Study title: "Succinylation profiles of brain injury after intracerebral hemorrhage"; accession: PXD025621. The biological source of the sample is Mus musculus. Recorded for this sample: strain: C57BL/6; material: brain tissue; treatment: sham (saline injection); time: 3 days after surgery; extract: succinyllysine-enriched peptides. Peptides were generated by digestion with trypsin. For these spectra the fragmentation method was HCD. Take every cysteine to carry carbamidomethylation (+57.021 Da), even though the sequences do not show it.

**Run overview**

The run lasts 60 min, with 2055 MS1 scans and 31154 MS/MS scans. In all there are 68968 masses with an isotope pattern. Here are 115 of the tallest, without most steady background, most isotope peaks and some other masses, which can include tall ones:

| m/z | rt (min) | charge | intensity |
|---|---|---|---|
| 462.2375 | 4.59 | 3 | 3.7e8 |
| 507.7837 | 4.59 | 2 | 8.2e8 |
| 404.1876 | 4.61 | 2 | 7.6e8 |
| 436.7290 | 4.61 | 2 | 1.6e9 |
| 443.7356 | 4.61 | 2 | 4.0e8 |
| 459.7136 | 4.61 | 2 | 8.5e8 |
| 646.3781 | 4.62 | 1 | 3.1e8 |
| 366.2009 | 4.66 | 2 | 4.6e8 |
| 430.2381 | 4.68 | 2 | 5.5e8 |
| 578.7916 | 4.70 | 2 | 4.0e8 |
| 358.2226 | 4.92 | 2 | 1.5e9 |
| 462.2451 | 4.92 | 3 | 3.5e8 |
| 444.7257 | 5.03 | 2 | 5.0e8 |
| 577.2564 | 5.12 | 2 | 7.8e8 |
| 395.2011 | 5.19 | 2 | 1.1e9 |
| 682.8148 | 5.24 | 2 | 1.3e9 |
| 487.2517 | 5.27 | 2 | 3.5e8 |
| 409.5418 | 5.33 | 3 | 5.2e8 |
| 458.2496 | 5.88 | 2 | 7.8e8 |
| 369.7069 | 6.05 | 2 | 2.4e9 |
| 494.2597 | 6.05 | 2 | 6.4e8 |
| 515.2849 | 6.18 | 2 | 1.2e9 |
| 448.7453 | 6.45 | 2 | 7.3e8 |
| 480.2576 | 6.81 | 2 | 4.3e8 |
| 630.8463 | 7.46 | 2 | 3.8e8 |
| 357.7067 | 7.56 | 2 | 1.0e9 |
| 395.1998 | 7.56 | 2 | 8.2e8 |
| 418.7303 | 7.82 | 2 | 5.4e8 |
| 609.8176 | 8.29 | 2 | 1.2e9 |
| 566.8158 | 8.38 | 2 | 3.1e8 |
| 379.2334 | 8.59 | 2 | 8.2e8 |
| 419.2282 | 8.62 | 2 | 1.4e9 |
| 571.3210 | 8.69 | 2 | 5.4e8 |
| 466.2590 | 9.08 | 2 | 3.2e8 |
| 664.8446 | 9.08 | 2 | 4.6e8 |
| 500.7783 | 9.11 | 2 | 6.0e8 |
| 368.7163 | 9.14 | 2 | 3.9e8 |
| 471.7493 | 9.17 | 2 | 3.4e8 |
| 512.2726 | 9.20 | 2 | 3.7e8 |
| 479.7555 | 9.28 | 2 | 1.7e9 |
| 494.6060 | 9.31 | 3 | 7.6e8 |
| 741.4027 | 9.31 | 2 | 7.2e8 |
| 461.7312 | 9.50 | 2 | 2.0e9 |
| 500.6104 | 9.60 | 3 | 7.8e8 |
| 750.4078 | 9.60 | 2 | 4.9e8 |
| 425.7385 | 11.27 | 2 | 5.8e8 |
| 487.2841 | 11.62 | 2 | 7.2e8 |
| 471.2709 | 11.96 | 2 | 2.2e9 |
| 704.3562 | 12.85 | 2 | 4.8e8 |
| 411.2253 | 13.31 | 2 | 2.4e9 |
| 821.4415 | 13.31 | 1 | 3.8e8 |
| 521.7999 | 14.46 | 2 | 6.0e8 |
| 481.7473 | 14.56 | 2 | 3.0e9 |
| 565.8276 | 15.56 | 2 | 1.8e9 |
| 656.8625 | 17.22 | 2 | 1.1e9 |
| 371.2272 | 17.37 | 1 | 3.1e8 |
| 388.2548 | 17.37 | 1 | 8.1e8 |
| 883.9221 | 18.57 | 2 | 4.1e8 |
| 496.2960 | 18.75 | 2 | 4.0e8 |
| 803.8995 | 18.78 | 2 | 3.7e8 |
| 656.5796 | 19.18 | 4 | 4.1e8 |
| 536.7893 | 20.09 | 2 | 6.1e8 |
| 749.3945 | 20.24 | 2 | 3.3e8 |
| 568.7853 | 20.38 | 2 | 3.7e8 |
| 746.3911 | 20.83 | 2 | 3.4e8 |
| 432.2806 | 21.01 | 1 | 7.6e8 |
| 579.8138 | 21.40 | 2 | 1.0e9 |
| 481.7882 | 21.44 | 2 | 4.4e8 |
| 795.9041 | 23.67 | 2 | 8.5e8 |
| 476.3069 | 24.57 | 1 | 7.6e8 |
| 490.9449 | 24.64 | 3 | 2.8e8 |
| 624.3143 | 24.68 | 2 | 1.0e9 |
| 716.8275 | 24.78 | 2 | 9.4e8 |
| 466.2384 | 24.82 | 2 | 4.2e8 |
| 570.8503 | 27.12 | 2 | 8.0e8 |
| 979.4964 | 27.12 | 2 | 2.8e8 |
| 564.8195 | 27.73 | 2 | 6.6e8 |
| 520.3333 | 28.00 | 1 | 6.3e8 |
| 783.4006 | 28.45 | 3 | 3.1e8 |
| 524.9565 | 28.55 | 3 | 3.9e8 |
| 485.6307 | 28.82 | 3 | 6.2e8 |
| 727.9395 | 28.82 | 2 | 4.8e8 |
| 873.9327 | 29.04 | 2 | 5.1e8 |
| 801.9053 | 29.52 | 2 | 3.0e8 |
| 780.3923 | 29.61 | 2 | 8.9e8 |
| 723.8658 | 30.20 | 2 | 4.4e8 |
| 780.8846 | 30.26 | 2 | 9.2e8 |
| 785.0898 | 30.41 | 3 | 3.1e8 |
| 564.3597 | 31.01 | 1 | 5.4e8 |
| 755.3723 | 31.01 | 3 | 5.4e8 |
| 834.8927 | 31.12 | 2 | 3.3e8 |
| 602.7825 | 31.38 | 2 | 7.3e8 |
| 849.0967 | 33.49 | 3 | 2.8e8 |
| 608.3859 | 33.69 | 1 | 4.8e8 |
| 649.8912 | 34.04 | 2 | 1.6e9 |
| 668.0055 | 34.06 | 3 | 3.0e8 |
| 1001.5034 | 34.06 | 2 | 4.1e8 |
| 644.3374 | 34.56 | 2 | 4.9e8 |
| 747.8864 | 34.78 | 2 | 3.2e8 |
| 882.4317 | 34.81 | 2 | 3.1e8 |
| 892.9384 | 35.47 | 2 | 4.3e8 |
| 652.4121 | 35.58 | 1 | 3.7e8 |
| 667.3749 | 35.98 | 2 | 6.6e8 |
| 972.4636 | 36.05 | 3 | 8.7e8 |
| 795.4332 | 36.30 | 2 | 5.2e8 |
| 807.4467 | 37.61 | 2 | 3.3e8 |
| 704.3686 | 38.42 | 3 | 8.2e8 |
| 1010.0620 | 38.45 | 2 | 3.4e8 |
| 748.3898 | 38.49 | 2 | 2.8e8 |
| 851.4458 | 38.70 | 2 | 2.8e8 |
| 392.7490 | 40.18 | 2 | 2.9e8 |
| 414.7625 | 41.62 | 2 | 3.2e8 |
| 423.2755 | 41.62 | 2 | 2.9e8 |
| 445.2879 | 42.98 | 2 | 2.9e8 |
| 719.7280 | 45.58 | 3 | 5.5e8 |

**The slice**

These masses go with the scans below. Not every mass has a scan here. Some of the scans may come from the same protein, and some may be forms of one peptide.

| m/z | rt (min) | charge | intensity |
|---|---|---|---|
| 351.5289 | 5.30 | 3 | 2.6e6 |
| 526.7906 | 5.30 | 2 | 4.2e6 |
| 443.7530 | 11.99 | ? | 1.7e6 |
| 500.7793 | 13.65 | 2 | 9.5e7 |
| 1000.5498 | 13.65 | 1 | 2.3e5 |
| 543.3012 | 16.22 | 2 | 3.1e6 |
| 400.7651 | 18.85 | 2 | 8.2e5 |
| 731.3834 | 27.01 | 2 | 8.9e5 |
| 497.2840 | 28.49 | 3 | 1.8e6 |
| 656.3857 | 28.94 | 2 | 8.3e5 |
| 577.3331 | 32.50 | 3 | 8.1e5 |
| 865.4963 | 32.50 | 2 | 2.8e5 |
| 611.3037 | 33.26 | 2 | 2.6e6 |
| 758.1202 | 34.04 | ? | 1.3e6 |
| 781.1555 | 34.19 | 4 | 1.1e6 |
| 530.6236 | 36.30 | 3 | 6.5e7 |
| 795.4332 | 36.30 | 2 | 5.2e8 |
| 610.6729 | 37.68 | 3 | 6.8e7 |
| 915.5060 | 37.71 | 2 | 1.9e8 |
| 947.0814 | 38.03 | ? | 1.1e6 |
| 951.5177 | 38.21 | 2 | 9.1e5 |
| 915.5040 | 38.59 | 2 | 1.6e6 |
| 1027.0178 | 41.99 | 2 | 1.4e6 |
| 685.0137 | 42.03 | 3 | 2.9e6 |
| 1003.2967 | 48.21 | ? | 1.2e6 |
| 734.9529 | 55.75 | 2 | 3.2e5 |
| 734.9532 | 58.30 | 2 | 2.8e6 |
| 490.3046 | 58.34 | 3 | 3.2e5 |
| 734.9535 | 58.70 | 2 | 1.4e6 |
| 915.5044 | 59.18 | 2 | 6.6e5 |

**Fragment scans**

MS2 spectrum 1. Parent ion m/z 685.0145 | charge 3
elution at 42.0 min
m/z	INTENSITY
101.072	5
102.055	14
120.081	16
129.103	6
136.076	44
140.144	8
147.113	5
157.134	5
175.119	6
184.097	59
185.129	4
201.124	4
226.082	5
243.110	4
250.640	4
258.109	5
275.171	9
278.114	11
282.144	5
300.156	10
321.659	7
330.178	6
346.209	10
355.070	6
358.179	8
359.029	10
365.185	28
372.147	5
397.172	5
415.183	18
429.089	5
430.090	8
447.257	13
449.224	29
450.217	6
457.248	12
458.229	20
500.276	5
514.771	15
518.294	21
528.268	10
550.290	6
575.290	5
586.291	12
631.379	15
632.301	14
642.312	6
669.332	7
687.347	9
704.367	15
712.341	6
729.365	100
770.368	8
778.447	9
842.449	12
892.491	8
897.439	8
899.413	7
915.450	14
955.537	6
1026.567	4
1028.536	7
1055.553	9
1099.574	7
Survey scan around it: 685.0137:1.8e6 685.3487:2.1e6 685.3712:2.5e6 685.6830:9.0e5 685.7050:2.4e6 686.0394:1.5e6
Proposed sequence: AK(+100.02)DINQEVYNFLATAGAK
Confidence in the match: 99%
Runners-up: n/a
Source protein: Aconitate hydratase, mitochondrial (Aco2, Q99KI0)
Interpreted peaks: [(101.07, "imm Q"), (102.06, "imm E"), (120.08, "imm F"), (129.10, "y1-H2O"), (136.08, "imm Y"), (147.11, "y1"), (201.12, "y2-NH3"), (275.17, "y3"), (282.14, "b2-H2O"), (300.16, "b2"), (321.66, "b5^2+"), (346.21, "y4"), (397.17, "b3-H2O"), (415.18, "b3"), (447.26, "y5"), (500.28, "a4"), (518.29, "y6"), (528.27, "b4"), (631.38, "y7"), (642.31, "b5"), (770.37, "b6"), (778.45, "y8"), (892.49, "y9"), (899.41, "b7"), (1055.55, "y10")]

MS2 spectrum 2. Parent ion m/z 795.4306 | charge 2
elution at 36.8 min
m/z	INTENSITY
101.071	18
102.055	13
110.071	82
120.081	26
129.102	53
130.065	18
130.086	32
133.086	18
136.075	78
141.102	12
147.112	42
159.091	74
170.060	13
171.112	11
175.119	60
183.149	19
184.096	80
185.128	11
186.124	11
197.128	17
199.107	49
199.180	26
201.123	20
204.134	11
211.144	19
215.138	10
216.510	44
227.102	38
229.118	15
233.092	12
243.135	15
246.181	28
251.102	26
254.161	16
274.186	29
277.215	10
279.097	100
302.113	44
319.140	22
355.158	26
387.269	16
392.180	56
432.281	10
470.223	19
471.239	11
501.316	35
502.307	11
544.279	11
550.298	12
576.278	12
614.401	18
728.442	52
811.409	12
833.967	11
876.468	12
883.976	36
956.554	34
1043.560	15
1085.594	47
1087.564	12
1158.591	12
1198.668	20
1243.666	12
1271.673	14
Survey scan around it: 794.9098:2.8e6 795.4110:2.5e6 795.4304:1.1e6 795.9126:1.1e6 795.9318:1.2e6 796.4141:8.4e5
Proposed sequence: YDLLEK(+100.02)NINIVR
Confidence in the match: 99%
Runners-up: n/a
Source protein: Aconitate hydratase, mitochondrial (Aco2, Q99KI0)
Interpreted peaks: [(102.06, "imm E"), (136.08, "imm Y"), (175.12, "y1"), (251.10, "a2"), (274.19, "y2"), (279.10, "b2"), (387.27, "y3"), (392.18, "b3"), (501.32, "y4"), (614.40, "y5"), (728.44, "y6"), (956.55, "y7"), (1085.59, "y8"), (1198.67, "y9")]

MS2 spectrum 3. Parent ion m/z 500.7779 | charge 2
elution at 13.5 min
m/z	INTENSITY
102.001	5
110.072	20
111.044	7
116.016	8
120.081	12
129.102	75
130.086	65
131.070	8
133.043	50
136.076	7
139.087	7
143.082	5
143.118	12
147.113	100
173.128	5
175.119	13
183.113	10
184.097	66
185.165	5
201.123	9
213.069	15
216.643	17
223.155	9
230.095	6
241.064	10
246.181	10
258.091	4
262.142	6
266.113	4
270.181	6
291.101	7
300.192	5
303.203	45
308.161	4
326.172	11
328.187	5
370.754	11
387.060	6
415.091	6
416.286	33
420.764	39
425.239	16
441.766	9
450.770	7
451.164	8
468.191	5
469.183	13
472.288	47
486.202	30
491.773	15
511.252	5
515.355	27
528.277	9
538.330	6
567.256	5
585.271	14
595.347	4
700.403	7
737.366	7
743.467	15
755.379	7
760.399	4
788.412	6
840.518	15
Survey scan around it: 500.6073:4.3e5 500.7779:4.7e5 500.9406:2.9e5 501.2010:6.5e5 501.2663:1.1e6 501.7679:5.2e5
Proposed sequence: CPK(+100.02)VIGVK
Confidence in the match: 99%
Runners-up: n/a
Source protein: Aconitate hydratase, mitochondrial (Aco2, Q99KI0)
Interpreted peaks: [(129.10, "y1-H2O"), (130.09, "y1-NH3"), (133.04, "a1"), (147.11, "y1"), (230.10, "a2"), (246.18, "y2"), (258.09, "b2"), (270.18, "int VIG"), (300.19, "int K(+100.02)V-CO"), (303.20, "y3"), (326.17, "int PK(+100.02)"), (328.19, "int K(+100.02)V"), (416.29, "y4"), (420.76, "y7^2+"), (425.24, "int PK(+100.02)V"), (468.19, "b3-H2O"), (486.20, "b3"), (491.77, "precursor-H2O^2+"), (515.36, "y5"), (567.26, "b4-H2O"), (585.27, "b4"), (595.35, "int PK(+100.02)VIG"), (737.37, "b6-H2O"), (743.47, "y6"), (755.38, "b6"), (840.52, "y7")]

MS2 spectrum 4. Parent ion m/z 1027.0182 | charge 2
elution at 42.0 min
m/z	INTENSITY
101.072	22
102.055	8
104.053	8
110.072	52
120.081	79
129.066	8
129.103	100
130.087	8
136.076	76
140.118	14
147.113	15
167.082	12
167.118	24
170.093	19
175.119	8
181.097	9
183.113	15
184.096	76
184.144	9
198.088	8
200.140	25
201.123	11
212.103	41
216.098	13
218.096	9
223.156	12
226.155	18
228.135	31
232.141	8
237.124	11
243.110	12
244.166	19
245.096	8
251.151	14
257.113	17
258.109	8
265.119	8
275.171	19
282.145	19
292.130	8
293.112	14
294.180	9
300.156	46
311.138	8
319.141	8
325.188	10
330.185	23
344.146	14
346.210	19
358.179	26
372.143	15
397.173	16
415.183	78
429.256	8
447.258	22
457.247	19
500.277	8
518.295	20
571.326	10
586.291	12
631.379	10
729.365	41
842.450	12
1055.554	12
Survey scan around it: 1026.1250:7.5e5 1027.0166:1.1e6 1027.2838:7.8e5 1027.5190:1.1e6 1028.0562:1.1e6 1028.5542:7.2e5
Same neutral mass as scan 1, in a different charge state and at about the same time. The peaks in common include that scan's b3, y1, y3, y4, y5, y6, y7 and y10.
Proposed sequence: AK(+100.02)DINQEVYNFLATAGAK
Confidence in the match: 99%
Runners-up: n/a
Source protein: Aconitate hydratase, mitochondrial (Aco2, Q99KI0)
Interpreted peaks: [(101.07, "imm Q"), (102.06, "imm E"), (120.08, "imm F"), (129.10, "y1-H2O"), (130.09, "y1-NH3"), (136.08, "imm Y"), (147.11, "y1"), (200.14, "y2-H2O"), (201.12, "y2-NH3"), (275.17, "y3"), (282.15, "b2-H2O"), (300.16, "b2"), (346.21, "y4"), (397.17, "b3-H2O"), (415.18, "b3"), (447.26, "y5"), (518.30, "y6"), (631.38, "y7"), (1055.55, "y10")]

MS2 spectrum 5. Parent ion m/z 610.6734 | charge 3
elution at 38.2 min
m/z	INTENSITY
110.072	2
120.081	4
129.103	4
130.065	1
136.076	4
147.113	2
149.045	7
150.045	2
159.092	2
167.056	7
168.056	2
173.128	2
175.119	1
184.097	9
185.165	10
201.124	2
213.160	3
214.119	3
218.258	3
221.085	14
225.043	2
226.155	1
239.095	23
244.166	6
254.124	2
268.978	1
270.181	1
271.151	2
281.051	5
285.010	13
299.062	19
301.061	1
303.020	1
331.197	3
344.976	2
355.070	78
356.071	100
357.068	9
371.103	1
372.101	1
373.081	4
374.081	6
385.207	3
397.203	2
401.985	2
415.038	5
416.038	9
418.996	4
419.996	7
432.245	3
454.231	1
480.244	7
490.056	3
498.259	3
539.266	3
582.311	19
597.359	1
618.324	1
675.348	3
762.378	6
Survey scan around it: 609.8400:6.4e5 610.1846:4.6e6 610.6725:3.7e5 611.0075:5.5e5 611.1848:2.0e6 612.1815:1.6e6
Proposed sequence: VIGVK(+100.02)LTGSLSGWTSPK
Confidence in the match: 90%
Runners-up: n/a
Source protein: Aconitate hydratase, mitochondrial (Aco2, Q99KI0)
Interpreted peaks: [(129.10, "y1-H2O"), (147.11, "y1"), (159.09, "imm W"), (185.17, "a2"), (213.16, "b2"), (226.16, "y2-H2O"), (244.17, "y2"), (270.18, "b3"), (331.20, "y3"), (432.25, "y4"), (597.36, "b5"), (618.32, "y5"), (675.35, "y6"), (762.38, "y7")]

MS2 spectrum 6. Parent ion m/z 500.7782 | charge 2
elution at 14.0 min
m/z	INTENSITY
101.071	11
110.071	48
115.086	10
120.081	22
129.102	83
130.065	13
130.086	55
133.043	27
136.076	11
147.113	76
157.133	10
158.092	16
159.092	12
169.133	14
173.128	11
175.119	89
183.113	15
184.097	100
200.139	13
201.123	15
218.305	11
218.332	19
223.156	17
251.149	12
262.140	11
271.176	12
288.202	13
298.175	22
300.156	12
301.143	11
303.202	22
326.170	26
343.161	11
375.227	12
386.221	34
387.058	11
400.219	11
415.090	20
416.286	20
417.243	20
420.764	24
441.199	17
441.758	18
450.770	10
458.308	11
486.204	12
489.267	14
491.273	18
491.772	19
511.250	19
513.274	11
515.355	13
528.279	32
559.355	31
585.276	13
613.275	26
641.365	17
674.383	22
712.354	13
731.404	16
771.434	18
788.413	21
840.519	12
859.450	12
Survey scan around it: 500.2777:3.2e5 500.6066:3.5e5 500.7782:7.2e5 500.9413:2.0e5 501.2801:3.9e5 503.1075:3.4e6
The same precursor as scan 3. Recurring here: that scan's b3, b4, y1, y3, y4, y5, y7 and y7^2+.
Proposed sequence: CPK(+100.02)VIGVK
Confidence in the match: 99%
Runners-up: n/a
Source protein: Aconitate hydratase, mitochondrial (Aco2, Q99KI0)
Interpreted peaks: [(129.10, "y1-H2O"), (130.09, "y1-NH3"), (133.04, "a1"), (147.11, "y1"), (303.20, "y3"), (416.29, "y4"), (420.76, "y7^2+"), (486.20, "b3"), (491.77, "precursor-H2O^2+"), (515.36, "y5"), (585.28, "b4"), (840.52, "y7")]

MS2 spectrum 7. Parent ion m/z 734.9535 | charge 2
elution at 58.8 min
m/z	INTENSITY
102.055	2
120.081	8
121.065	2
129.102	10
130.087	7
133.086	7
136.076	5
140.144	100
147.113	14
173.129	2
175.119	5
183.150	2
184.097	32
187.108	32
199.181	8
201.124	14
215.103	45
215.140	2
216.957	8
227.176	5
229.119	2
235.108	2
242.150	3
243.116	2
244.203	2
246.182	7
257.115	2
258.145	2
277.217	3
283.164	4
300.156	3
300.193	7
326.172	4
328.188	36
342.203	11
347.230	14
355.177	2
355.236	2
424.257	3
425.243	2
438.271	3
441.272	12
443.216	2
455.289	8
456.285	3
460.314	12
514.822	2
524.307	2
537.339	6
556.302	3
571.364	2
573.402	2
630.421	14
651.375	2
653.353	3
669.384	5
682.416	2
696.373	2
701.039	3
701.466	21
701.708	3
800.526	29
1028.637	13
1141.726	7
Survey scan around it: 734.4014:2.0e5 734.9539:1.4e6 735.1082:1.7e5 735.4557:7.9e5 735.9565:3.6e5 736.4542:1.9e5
Proposed sequence: DVILK(+100.02)VAGILTVK
Confidence in the match: 99%
Runners-up: n/a
Source protein: Aconitate hydratase, mitochondrial (Aco2, Q99KI0)
Interpreted peaks: [(129.10, "y1-H2O"), (130.09, "y1-NH3"), (147.11, "y1"), (173.13, "int TV-CO"), (187.11, "a2"), (199.18, "int IL-CO"), (201.12, "int TV"), (215.10, "b2"), (215.14, "int LT"), (227.18, "int IL"), (242.15, "int AGI"), (246.18, "y2"), (300.19, "a3"), (328.19, "b3"), (342.20, "int LK(+100.02)"), (347.23, "y3"), (355.24, "int AGIL"), (441.27, "b4"), (455.29, "int ILK(+100.02)"), (460.31, "y4"), (514.82, "y9^2+"), (571.36, "y10^2+"), (573.40, "y5"), (630.42, "y6"), (651.38, "b5-H2O"), (669.38, "b5"), (800.53, "y8"), (1028.64, "y9"), (1141.73, "y10")]

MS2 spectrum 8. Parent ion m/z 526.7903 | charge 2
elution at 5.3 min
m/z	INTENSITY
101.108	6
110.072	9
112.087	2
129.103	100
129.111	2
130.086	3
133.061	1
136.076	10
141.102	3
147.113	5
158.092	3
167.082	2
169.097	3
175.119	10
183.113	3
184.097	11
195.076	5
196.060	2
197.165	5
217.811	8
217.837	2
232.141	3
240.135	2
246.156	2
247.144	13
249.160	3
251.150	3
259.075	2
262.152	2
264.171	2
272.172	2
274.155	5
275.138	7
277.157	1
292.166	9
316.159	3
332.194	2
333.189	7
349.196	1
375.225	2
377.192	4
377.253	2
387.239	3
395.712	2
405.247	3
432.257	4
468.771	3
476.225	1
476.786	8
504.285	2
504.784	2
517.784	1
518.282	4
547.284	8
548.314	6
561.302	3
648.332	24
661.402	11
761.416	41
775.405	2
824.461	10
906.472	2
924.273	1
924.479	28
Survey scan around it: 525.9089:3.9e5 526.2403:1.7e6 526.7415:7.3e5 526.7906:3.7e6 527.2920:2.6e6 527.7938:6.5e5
Proposed sequence: KYLSK(+100.02)TGR
Confidence in the match: 99%
Runners-up: n/a
Source protein: Aconitate hydratase, mitochondrial (Aco2, Q99KI0)
Interpreted peaks: [(101.11, "a1"), (112.09, "imm R-NH3"), (136.08, "imm Y"), (158.09, "y1-NH3"), (175.12, "y1"), (232.14, "y2"), (264.17, "a2"), (274.16, "b2-H2O"), (275.14, "b2-NH3"), (292.17, "b2"), (316.16, "y3-NH3"), (333.19, "y3"), (377.25, "a3"), (387.24, "b3-H2O"), (405.25, "b3"), (517.78, "precursor-H2O^2+"), (518.28, "precursor-NH3^2+"), (561.30, "y4"), (648.33, "y5"), (761.42, "y6"), (906.47, "y7-H2O"), (924.48, "y7")]

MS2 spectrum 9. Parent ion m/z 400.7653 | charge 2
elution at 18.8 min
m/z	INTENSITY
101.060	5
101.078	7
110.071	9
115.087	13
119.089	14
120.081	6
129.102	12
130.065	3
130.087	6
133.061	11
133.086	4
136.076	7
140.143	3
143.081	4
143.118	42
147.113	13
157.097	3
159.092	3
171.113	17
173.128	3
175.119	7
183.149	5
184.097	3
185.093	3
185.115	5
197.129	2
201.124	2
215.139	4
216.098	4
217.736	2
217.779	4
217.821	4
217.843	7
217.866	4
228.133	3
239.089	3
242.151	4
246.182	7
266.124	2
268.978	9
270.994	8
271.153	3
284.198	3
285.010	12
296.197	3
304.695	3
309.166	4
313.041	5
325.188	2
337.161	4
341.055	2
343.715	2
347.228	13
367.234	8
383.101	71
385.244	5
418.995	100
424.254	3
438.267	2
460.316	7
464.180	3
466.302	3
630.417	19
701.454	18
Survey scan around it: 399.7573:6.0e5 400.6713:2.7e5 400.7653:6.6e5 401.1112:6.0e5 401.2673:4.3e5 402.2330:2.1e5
Compared with scan 7, this peptide measures about 668.38 Da lighter. Shared peaks include scan 7's y1, y2, y3, y4 and y6.
Proposed sequence: VAGILTVK
Confidence in the match: 99%
Runners-up: n/a
Source protein: Aconitate hydratase, mitochondrial (Aco2, Q99KI0)
Interpreted peaks: [(129.10, "y1-H2O"), (130.09, "y1-NH3"), (143.12, "a2"), (147.11, "y1"), (171.11, "b2"), (228.13, "b3"), (242.15, "int AGI"), (246.18, "y2"), (284.20, "int GIL"), (347.23, "y3"), (385.24, "int GILT"), (460.32, "y4"), (630.42, "y6"), (701.45, "y7")]

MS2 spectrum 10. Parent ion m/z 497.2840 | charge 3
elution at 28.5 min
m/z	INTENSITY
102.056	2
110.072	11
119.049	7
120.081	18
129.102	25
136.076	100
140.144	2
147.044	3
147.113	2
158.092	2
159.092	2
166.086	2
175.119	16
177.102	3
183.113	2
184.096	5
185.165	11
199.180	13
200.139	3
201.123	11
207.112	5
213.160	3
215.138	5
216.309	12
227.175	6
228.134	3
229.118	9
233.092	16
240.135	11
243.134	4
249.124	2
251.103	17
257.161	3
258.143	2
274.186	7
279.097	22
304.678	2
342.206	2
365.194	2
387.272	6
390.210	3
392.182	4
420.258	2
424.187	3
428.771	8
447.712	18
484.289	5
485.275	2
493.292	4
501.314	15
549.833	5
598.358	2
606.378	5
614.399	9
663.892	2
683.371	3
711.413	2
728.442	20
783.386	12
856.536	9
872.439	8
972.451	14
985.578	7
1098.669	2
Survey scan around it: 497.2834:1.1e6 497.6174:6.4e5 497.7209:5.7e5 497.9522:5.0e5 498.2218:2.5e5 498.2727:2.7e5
Relative to scan 2, this peptide measures about 100.02 Da lighter. Shared peaks include scan 2's b2, b3, y1, y2, y3, y4, y5 and y6. Moved by the same mass: scan 2's y7 to 856.54, y8 to 985.58, y9 to 1098.67.
Proposed sequence: YDLLEKNINIVR
Confidence in the match: 99%
Runners-up: n/a
Source protein: Aconitate hydratase, mitochondrial (Aco2, Q99KI0)
Interpreted peaks: [(102.06, "imm E"), (136.08, "imm Y"), (158.09, "y1-NH3"), (175.12, "y1"), (185.17, "int IV-CO"), (199.18, "int LL-CO"), (200.14, "int NI-CO"), (201.12, "int DL-CO"), (213.16, "int IV"), (215.14, "int LE-CO"), (227.18, "int LL"), (228.13, "int NI"), (229.12, "int DL"), (240.14, "int EK-H2O"), (243.13, "int LE"), (251.10, "a2"), (257.16, "y2-NH3"), (258.14, "int EK"), (274.19, "y2"), (279.10, "b2"), (387.27, "y3"), (392.18, "b3"), (420.26, "y7-NH3^2+"), (428.77, "y7^2+"), (484.29, "y4-NH3"), (485.28, "int LEKN"), (493.29, "y8^2+"), (501.31, "y4"), (549.83, "y9^2+"), (606.38, "y10^2+"), (614.40, "y5"), (663.89, "y11^2+"), (711.41, "y6-NH3"), (728.44, "y6"), (856.54, "y7"), (985.58, "y8"), (1098.67, "y9")]

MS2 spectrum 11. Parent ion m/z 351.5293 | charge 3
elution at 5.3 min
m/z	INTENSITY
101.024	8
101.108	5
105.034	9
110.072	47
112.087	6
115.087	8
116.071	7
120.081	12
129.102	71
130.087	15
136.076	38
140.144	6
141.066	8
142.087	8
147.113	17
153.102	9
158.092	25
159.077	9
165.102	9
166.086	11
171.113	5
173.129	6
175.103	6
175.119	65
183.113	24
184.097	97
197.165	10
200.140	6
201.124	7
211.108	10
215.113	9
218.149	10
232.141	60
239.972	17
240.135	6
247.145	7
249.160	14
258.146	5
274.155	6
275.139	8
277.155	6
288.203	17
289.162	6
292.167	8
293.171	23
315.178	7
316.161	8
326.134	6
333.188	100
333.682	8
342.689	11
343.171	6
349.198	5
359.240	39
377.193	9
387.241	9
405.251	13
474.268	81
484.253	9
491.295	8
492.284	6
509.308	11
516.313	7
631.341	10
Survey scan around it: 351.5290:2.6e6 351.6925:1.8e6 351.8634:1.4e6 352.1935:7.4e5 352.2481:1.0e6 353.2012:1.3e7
The same neutral mass as scan 8, in a different charge state and at about the same time. Recurring here: that scan's b2, b3, y1, y2 and y3.
Proposed sequence: KYLSK(+100.02)TGR
Confidence in the match: 99%
Runners-up: n/a
Source protein: Aconitate hydratase, mitochondrial (Aco2, Q99KI0)
Interpreted peaks: [(101.11, "a1"), (112.09, "imm R-NH3"), (136.08, "imm Y"), (141.07, "int TG-H2O"), (158.09, "y1-NH3"), (159.08, "int TG"), (173.13, "int LS-CO"), (175.12, "y1"), (183.11, "int LS-H2O"), (201.12, "int LS"), (215.11, "y2-NH3"), (232.14, "y2"), (249.16, "int YL-CO"), (274.16, "b2-H2O"), (275.14, "b2-NH3"), (277.16, "int YL"), (292.17, "b2"), (315.18, "y3-H2O"), (316.16, "y3-NH3"), (333.19, "y3"), (387.24, "b3-H2O"), (405.25, "b3"), (474.27, "b4-H2O"), (492.28, "b4")]

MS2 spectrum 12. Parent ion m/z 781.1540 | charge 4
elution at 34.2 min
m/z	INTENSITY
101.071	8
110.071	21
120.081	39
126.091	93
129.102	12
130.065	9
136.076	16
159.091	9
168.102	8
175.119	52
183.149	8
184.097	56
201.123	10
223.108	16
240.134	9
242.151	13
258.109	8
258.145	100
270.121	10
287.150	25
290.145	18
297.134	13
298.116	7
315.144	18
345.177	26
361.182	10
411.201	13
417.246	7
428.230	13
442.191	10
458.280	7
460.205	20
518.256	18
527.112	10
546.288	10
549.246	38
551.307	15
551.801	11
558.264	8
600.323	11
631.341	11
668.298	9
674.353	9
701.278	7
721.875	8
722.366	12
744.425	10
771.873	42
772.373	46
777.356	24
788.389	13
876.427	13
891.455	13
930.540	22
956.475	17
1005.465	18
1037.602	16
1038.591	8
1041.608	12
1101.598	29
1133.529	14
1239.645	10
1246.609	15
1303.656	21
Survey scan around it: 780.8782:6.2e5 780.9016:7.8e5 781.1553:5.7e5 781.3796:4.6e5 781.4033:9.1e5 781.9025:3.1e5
Proposed sequence: LNRPLTLSEK(+100.02)IVYGHLDDPANQEIER selected as M+1
Confidence in the match: 40%
Runners-up: n/a
Source protein: Aconitate hydratase, mitochondrial (Aco2, Q99KI0), if the peptide is right
Interpreted peaks: [(101.07, "imm Q"), (110.07, "imm H"), (136.08, "imm Y"), (175.12, "y1"), (417.25, "y3"), (546.29, "y4"), (674.35, "y5"), (788.39, "y6"), (956.48, "y8")]

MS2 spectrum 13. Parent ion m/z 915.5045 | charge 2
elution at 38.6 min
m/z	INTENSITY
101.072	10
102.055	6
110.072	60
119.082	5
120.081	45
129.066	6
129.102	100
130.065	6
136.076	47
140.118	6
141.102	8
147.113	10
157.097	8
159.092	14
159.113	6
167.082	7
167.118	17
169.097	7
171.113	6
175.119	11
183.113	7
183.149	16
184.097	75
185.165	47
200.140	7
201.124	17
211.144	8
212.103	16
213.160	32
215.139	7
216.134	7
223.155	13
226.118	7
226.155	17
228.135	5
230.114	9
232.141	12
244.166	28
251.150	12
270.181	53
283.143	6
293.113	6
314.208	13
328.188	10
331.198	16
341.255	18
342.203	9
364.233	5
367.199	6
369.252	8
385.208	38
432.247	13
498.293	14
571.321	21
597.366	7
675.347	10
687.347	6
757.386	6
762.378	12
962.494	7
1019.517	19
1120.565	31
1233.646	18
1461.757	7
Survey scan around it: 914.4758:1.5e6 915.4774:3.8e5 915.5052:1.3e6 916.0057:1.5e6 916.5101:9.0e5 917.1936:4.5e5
Same neutral mass as scan 5, at another charge and at about the same time. Shared peaks include scan 5's b3, b5, y1, y2, y3, y4, y6 and y7.
Proposed sequence: VIGVK(+100.02)LTGSLSGWTSPK
Confidence in the match: 99%
Runners-up: n/a
Source protein: Aconitate hydratase, mitochondrial (Aco2, Q99KI0)
Interpreted peaks: [(129.10, "y1-H2O"), (147.11, "y1"), (159.09, "imm W"), (185.17, "a2"), (213.16, "b2"), (226.16, "y2-H2O"), (244.17, "y2"), (270.18, "b3"), (331.20, "y3"), (341.26, "a4"), (369.25, "b4"), (385.21, "int GVK(+100.02)"), (432.25, "y4"), (498.29, "int IGVK(+100.02)"), (597.37, "b5"), (675.35, "y6"), (762.38, "y7"), (962.49, "y9"), (1019.52, "y10"), (1120.57, "y11"), (1233.65, "y12"), (1461.76, "y13")]

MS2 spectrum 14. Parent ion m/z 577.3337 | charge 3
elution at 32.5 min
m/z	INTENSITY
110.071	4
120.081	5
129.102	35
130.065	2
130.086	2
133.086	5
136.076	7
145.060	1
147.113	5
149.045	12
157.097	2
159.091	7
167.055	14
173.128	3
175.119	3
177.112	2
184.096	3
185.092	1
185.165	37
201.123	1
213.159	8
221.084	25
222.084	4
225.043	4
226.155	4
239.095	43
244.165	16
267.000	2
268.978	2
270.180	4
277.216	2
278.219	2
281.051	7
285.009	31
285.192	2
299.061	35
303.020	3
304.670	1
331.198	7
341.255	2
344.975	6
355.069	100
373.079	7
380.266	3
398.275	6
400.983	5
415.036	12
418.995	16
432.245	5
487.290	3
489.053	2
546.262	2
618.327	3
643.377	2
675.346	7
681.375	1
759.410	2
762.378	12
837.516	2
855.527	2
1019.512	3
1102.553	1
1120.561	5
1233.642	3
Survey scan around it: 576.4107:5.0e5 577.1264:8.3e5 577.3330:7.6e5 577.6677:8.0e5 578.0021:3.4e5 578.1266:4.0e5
Relative to scan 13, this peptide measures about 100.02 Da lighter. Shared peaks include that scan's y2, y3, y4, y6, y7, y10, y11 and y12.
Proposed sequence: VIGVKLTGSLSGWTSPK
Confidence in the match: 99%
Runners-up: n/a
Source protein: Aconitate hydratase, mitochondrial (Aco2, Q99KI0)
Interpreted peaks: [(129.10, "y1-H2O"), (130.09, "y1-NH3"), (147.11, "y1"), (157.10, "y3-H2O^2+"), (159.09, "imm W"), (185.17, "a2"), (213.16, "b2"), (226.16, "y2-H2O"), (244.17, "y2"), (270.18, "b3"), (285.19, "int GVK"), (331.20, "y3"), (341.26, "int VKL"), (398.28, "int IGVK"), (432.25, "y4"), (618.33, "y5"), (675.35, "y6"), (681.38, "y13^2+"), (759.41, "y15^2+"), (762.38, "y7"), (837.52, "b9-H2O"), (855.53, "b9"), (1019.51, "y10"), (1102.55, "y11-H2O"), (1120.56, "y11"), (1233.64, "y12")]

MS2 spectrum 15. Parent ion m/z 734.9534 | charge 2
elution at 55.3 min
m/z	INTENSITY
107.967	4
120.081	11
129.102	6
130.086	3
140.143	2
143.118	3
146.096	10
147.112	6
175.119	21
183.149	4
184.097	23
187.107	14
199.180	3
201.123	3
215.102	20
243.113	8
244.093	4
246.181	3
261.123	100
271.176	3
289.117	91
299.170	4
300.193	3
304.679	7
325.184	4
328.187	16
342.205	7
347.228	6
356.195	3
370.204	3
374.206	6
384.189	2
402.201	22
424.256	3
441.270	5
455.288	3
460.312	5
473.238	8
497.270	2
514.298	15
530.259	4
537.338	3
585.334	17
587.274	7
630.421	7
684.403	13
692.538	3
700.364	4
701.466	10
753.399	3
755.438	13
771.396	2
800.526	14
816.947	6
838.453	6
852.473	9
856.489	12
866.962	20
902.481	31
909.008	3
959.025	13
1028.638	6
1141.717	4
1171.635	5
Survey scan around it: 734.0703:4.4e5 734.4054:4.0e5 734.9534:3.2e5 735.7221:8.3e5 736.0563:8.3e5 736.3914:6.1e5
Same precursor as scan 7, but 4 min earlier. Recurring here: that scan's y1, y2, y3, y4, y6, y8, y9 and y10.
Proposed sequence: DVILK(+100.02)VAGILTVK
Confidence in the match: 99%
Runners-up: n/a
Source protein: Aconitate hydratase, mitochondrial (Aco2, Q99KI0)
Interpreted peaks: [(129.10, "y1-H2O"), (130.09, "y1-NH3"), (147.11, "y1"), (187.11, "a2"), (215.10, "b2"), (246.18, "y2"), (300.19, "a3"), (328.19, "b3"), (347.23, "y3"), (441.27, "b4"), (460.31, "y4"), (630.42, "y6"), (800.53, "y8"), (1028.64, "y9"), (1141.72, "y10")]

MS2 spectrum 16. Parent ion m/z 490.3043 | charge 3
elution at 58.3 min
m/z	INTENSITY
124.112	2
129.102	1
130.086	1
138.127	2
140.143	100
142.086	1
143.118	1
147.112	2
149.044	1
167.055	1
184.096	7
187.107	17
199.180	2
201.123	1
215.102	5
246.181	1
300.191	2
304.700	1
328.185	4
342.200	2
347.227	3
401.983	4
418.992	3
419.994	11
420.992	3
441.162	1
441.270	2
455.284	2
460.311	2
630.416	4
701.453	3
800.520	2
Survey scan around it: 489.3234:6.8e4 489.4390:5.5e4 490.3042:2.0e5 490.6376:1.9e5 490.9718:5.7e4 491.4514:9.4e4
The same neutral mass as scan 15, at another charge, but 3 min later. The peaks in common include that scan's b3, b4, y1, y2, y3, y4, y6 and y8.
Proposed sequence: DVILK(+100.02)VAGILTVK
Confidence in the match: 99%
Runners-up: n/a
Source protein: Aconitate hydratase, mitochondrial (Aco2, Q99KI0)
Interpreted peaks: [(129.10, "y1-H2O"), (130.09, "y1-NH3"), (147.11, "y1"), (187.11, "a2"), (215.10, "b2"), (246.18, "y2"), (300.19, "a3"), (328.19, "b3"), (347.23, "y3"), (441.27, "b4"), (455.28, "int ILK(+100.02)"), (460.31, "y4"), (630.42, "y6"), (701.45, "y7"), (800.52, "y8")]

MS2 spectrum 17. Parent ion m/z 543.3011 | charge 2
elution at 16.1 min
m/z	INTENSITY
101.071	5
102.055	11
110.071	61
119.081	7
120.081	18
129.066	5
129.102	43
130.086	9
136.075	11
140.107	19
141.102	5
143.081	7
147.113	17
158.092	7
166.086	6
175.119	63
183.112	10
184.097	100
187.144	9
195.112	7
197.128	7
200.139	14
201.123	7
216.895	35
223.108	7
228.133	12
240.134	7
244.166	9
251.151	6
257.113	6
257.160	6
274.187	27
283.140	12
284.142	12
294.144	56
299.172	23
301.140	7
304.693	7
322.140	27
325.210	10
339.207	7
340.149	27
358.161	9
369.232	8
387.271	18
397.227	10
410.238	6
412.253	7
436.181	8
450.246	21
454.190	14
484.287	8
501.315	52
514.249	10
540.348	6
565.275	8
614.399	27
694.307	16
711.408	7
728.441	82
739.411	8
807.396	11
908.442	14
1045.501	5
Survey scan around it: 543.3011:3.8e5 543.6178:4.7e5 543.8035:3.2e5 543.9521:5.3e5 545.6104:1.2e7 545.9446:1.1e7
Compared with scan 2, the neutral mass is about 504.26 Da lighter. Shared peaks include scan 2's y1, y2, y3, y4, y5 and y6.
Proposed sequence: EK(+100.02)NINIVR
Confidence in the match: 90%
Runners-up: n/a
Source protein: Aconitate hydratase, mitochondrial (Aco2, Q99KI0)
Interpreted peaks: [(102.06, "a1"), (158.09, "y1-NH3"), (175.12, "y1"), (257.16, "y2-NH3"), (274.19, "y2"), (284.14, "b4-H2O^2+"), (340.15, "b2-H2O"), (358.16, "b2"), (387.27, "y3"), (454.19, "b3-H2O"), (484.29, "y4-NH3"), (501.32, "y4"), (614.40, "y5"), (711.41, "y6-NH3"), (728.44, "y6")]

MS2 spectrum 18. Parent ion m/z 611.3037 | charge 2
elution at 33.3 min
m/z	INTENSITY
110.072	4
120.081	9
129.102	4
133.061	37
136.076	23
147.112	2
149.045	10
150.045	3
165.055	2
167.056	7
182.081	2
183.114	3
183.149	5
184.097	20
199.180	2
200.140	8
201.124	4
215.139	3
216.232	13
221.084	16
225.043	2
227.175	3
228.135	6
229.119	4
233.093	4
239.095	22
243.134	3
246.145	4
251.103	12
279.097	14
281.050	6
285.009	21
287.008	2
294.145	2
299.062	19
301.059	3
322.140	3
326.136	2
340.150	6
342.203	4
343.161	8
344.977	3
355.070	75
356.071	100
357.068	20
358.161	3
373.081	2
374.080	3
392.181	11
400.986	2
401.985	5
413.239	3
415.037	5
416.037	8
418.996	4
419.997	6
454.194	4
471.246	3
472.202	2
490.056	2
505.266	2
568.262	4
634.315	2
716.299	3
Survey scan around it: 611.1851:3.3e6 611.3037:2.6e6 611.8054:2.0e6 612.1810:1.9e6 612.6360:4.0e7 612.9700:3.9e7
Compared with scan 2, the neutral mass is about 368.25 Da lighter. Shared peaks include scan 2's b2 and b3. Moved by the same mass: scan 2's y4 to 133.06 (y1 here), y5 to 246.15 (y2 here).
Proposed sequence: YDLLEK(+100.02)NIN
Confidence in the match: 90%
Runners-up: n/a
Source protein: Aconitate hydratase, mitochondrial (Aco2, Q99KI0)
Interpreted peaks: [(133.06, "y1"), (136.08, "imm Y"), (228.14, "y2-H2O"), (229.12, "y2-NH3"), (246.15, "y2"), (251.10, "a2"), (279.10, "b2"), (343.16, "y3-NH3"), (392.18, "b3"), (505.27, "b4"), (634.32, "b5")]

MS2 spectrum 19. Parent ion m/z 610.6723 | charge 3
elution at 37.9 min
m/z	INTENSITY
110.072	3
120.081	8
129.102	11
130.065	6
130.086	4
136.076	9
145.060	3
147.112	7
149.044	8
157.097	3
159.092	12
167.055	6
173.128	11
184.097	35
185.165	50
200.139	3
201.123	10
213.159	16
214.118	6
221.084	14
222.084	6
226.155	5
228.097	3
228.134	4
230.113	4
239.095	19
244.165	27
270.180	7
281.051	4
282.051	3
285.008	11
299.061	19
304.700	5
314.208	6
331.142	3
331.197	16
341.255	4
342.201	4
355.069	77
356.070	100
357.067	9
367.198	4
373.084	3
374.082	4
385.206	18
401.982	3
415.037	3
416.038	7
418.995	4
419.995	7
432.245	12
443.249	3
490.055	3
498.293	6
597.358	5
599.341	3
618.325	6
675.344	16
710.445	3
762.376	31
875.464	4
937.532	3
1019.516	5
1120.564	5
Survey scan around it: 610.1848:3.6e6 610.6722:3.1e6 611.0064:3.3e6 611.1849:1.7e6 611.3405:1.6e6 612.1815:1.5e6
The same neutral mass as scan 13, in a different charge state. Recurring here: scan 13's y1, y2, y3, y4, y6, y7, y10 and y11.
Proposed sequence: VIGVK(+100.02)LTGSLSGWTSPK
Confidence in the match: 99%
Runners-up: n/a
Source protein: Aconitate hydratase, mitochondrial (Aco2, Q99KI0)
Interpreted peaks: [(129.10, "y1-H2O"), (130.09, "y1-NH3"), (147.11, "y1"), (157.10, "y3-H2O^2+"), (159.09, "imm W"), (185.17, "a2"), (213.16, "b2"), (226.16, "y2-H2O"), (244.17, "y2"), (270.18, "b3"), (331.14, "int SGW"), (331.20, "y3"), (385.21, "int GVK(+100.02)"), (432.25, "y4"), (443.25, "int K(+100.02)LT"), (498.29, "int IGVK(+100.02)"), (597.36, "b5"), (618.33, "y5"), (675.34, "y6"), (710.45, "b6"), (762.38, "y7"), (875.46, "y8"), (937.53, "b9-H2O"), (1019.52, "y10"), (1120.56, "y11")]

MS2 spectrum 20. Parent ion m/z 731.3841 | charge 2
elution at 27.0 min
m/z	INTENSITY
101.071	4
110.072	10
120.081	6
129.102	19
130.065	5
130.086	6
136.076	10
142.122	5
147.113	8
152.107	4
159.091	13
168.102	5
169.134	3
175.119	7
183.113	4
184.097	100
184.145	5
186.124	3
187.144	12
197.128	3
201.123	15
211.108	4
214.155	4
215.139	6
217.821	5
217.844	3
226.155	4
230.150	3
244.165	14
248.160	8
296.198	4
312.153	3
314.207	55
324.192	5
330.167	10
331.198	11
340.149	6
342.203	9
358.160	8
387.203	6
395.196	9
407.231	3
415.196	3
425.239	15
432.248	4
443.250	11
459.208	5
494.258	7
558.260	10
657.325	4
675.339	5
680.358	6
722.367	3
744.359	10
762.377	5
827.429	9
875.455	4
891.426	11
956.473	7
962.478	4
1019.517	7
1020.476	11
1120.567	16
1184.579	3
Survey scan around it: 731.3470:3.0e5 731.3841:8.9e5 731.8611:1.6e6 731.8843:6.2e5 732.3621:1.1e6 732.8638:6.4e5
Compared with scan 13, this peptide measures about 368.24 Da lighter. Recurring here: that scan's y2, y3, y4, y6, y7, y9, y10 and y11.
Proposed sequence: K(+100.02)LTGSLSGWTSPK
Confidence in the match: 90%
Runners-up: n/a
Source protein: Aconitate hydratase, mitochondrial (Aco2, Q99KI0)
Interpreted peaks: [(129.10, "y1-H2O"), (130.09, "y1-NH3"), (147.11, "y1"), (159.09, "imm W"), (201.12, "a1"), (226.16, "y2-H2O"), (244.17, "y2"), (314.21, "a2"), (324.19, "b2-H2O"), (331.20, "y3"), (342.20, "b2"), (425.24, "b3-H2O"), (432.25, "y4"), (443.25, "b3"), (657.33, "y6-H2O"), (675.34, "y6"), (722.37, "precursor-H2O^2+"), (744.36, "y7-H2O"), (762.38, "y7"), (875.46, "y8"), (962.48, "y9"), (1019.52, "y10"), (1120.57, "y11")]

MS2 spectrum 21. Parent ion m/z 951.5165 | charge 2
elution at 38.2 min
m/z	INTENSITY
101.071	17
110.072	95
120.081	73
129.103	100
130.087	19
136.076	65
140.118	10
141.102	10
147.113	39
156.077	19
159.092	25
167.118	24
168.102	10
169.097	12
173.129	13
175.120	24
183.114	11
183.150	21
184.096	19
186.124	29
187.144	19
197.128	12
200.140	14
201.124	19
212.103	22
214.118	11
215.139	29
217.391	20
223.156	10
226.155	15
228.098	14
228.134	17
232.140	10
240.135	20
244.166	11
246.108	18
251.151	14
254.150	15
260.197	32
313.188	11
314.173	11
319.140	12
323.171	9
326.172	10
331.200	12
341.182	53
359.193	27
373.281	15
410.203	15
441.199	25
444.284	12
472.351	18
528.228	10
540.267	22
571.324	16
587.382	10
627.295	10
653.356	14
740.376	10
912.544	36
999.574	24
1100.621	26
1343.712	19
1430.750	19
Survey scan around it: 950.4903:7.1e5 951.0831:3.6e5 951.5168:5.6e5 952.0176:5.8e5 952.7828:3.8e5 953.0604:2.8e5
Proposed sequence: LTGSLSGWTSPK(+100.02)DVILK
Confidence in the match: 99%
Runners-up: n/a
Source protein: Aconitate hydratase, mitochondrial (Aco2, Q99KI0)
Interpreted peaks: [(129.10, "y1-H2O"), (130.09, "y1-NH3"), (147.11, "y1"), (159.09, "imm W"), (187.14, "a2"), (197.13, "b2-H2O"), (215.14, "b2"), (228.10, "int TGS-H2O"), (244.17, "a3"), (246.11, "int TGS"), (254.15, "b3-H2O"), (260.20, "y2"), (331.20, "a4"), (341.18, "b4-H2O"), (359.19, "b4"), (373.28, "y3"), (441.20, "int PK(+100.02)D"), (472.35, "y4"), (528.23, "int SPK(+100.02)D"), (540.27, "int PK(+100.02)DV"), (587.38, "y5"), (912.54, "y7"), (999.57, "y8"), (1100.62, "y9"), (1343.71, "y11"), (1430.75, "y12")]

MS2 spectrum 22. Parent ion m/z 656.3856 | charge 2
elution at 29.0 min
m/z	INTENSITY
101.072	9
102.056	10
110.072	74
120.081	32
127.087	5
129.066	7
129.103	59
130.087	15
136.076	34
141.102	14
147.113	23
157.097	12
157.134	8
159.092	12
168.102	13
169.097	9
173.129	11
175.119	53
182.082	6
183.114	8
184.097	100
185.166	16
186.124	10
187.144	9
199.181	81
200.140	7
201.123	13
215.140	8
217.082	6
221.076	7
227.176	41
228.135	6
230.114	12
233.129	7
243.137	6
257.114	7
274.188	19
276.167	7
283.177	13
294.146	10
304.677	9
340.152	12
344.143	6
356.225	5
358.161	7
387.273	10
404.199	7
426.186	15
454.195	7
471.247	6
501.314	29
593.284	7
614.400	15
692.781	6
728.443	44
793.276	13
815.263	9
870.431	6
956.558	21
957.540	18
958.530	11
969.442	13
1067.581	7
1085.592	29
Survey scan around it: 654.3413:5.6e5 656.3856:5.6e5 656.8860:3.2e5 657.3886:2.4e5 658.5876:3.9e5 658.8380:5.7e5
Against scan 17, this peptide measures about 226.17 Da heavier. Shared peaks include scan 17's y1, y2, y3, y4, y5 and y6.
Proposed sequence: LLEK(+100.02)NINIVR
Confidence in the match: 90%
Runners-up: n/a
Source protein: Aconitate hydratase, mitochondrial (Aco2, Q99KI0)
Interpreted peaks: [(102.06, "imm E"), (175.12, "y1"), (199.18, "a2"), (227.18, "b2"), (274.19, "y2"), (387.27, "y3"), (471.25, "int LEK(+100.02)"), (501.31, "y4"), (614.40, "y5"), (728.44, "y6"), (956.56, "y7"), (1067.58, "y8-H2O"), (1085.59, "y8")]

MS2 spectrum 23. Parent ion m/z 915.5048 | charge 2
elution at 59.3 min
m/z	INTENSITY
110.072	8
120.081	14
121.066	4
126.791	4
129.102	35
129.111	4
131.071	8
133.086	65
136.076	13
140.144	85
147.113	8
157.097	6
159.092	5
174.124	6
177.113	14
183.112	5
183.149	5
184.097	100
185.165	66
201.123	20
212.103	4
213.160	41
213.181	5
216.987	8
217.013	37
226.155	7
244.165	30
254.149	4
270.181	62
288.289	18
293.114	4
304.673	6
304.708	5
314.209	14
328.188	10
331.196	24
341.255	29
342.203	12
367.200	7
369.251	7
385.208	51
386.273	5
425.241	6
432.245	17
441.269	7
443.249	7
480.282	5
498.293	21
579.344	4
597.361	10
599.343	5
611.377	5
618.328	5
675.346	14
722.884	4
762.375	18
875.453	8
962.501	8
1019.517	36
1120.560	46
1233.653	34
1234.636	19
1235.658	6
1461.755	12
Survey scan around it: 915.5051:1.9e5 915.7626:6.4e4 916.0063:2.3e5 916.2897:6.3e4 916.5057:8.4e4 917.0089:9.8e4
Same neutral mass as scan 19, at another charge, but 21 min later. Shared peaks include that scan's y3, y4, y5, y6, y7, y8, y10 and y11.
Proposed sequence: VIGVK(+100.02)LTGSLSGWTSPK
Confidence in the match: 99%
Runners-up: n/a
Source protein: Aconitate hydratase, mitochondrial (Aco2, Q99KI0)
Interpreted peaks: [(129.10, "y1-H2O"), (147.11, "y1"), (159.09, "imm W"), (185.17, "a2"), (213.16, "b2"), (226.16, "y2-H2O"), (244.17, "y2"), (270.18, "b3"), (331.20, "y3"), (341.26, "a4"), (369.25, "b4"), (385.21, "int GVK(+100.02)"), (425.24, "int K(+100.02)LT-H2O"), (432.25, "y4"), (441.27, "int VK(+100.02)L"), (443.25, "int K(+100.02)LT"), (498.29, "int IGVK(+100.02)"), (579.34, "b5-H2O"), (597.36, "b5"), (618.33, "y5"), (675.35, "y6"), (762.38, "y7"), (875.45, "y8"), (962.50, "y9"), (1019.52, "y10"), (1120.56, "y11"), (1233.65, "y12"), (1461.76, "y13")]

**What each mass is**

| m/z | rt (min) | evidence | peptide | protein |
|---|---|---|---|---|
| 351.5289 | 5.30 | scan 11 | KYLSK(+100.02)TGR | Aco2 |
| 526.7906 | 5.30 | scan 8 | KYLSK(+100.02)TGR | Aco2 |
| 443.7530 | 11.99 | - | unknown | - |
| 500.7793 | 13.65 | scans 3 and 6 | CPK(+100.02)VIGVK | Aco2 |
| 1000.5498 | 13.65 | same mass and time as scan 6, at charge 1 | CPK(+100.02)VIGVK | Aco2 |
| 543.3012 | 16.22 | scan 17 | EK(+100.02)NINIVR | Aco2 |
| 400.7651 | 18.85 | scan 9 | VAGILTVK | Aco2 |
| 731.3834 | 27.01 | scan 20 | K(+100.02)LTGSLSGWTSPK | Aco2 |
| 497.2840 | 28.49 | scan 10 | YDLLEKNINIVR | Aco2 |
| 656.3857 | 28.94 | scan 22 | LLEK(+100.02)NINIVR | Aco2 |
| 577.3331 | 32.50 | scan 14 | VIGVKLTGSLSGWTSPK | Aco2 |
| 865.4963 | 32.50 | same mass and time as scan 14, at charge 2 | VIGVKLTGSLSGWTSPK | Aco2 |
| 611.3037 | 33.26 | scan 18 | YDLLEK(+100.02)NIN | Aco2 |
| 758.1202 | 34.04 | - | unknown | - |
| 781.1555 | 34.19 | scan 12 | LNRPLTLSEK(+100.02)IVYGHLDDPANQEIER selected as M+1 (only a guess) | Aco2, if the peptide is right |
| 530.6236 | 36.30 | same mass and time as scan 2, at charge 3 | YDLLEK(+100.02)NINIVR | Aco2 |
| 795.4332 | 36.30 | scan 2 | YDLLEK(+100.02)NINIVR | Aco2 |
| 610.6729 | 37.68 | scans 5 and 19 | VIGVK(+100.02)LTGSLSGWTSPK | Aco2 |
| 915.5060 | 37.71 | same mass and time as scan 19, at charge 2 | VIGVK(+100.02)LTGSLSGWTSPK | Aco2 |
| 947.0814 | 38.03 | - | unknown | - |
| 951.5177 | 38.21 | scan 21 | LTGSLSGWTSPK(+100.02)DVILK | Aco2 |
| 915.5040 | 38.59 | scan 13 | VIGVK(+100.02)LTGSLSGWTSPK | Aco2 |
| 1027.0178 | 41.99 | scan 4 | AK(+100.02)DINQEVYNFLATAGAK | Aco2 |
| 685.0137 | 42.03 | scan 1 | AK(+100.02)DINQEVYNFLATAGAK | Aco2 |
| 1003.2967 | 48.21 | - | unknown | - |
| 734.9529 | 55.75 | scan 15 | DVILK(+100.02)VAGILTVK | Aco2 |
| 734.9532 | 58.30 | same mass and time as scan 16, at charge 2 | DVILK(+100.02)VAGILTVK | Aco2 |
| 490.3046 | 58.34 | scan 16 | DVILK(+100.02)VAGILTVK | Aco2 |
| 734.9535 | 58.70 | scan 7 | DVILK(+100.02)VAGILTVK | Aco2 |
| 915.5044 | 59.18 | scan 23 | VIGVK(+100.02)LTGSLSGWTSPK | Aco2 |

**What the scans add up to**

- Scans 1, 2, 3, 4, 5, 6, 7, 8, 9, 10, 11, 13, 14, 15, 16, 17, 18, 19, 20, 21, 22 and 23: 12 peptides of Aconitate hydratase, mitochondrial (Aco2, Q99KI0). These scans cover residues 45-56, 143-160, 226-258 and 305-312 of its 780 residues. Scan 12 may belong here too.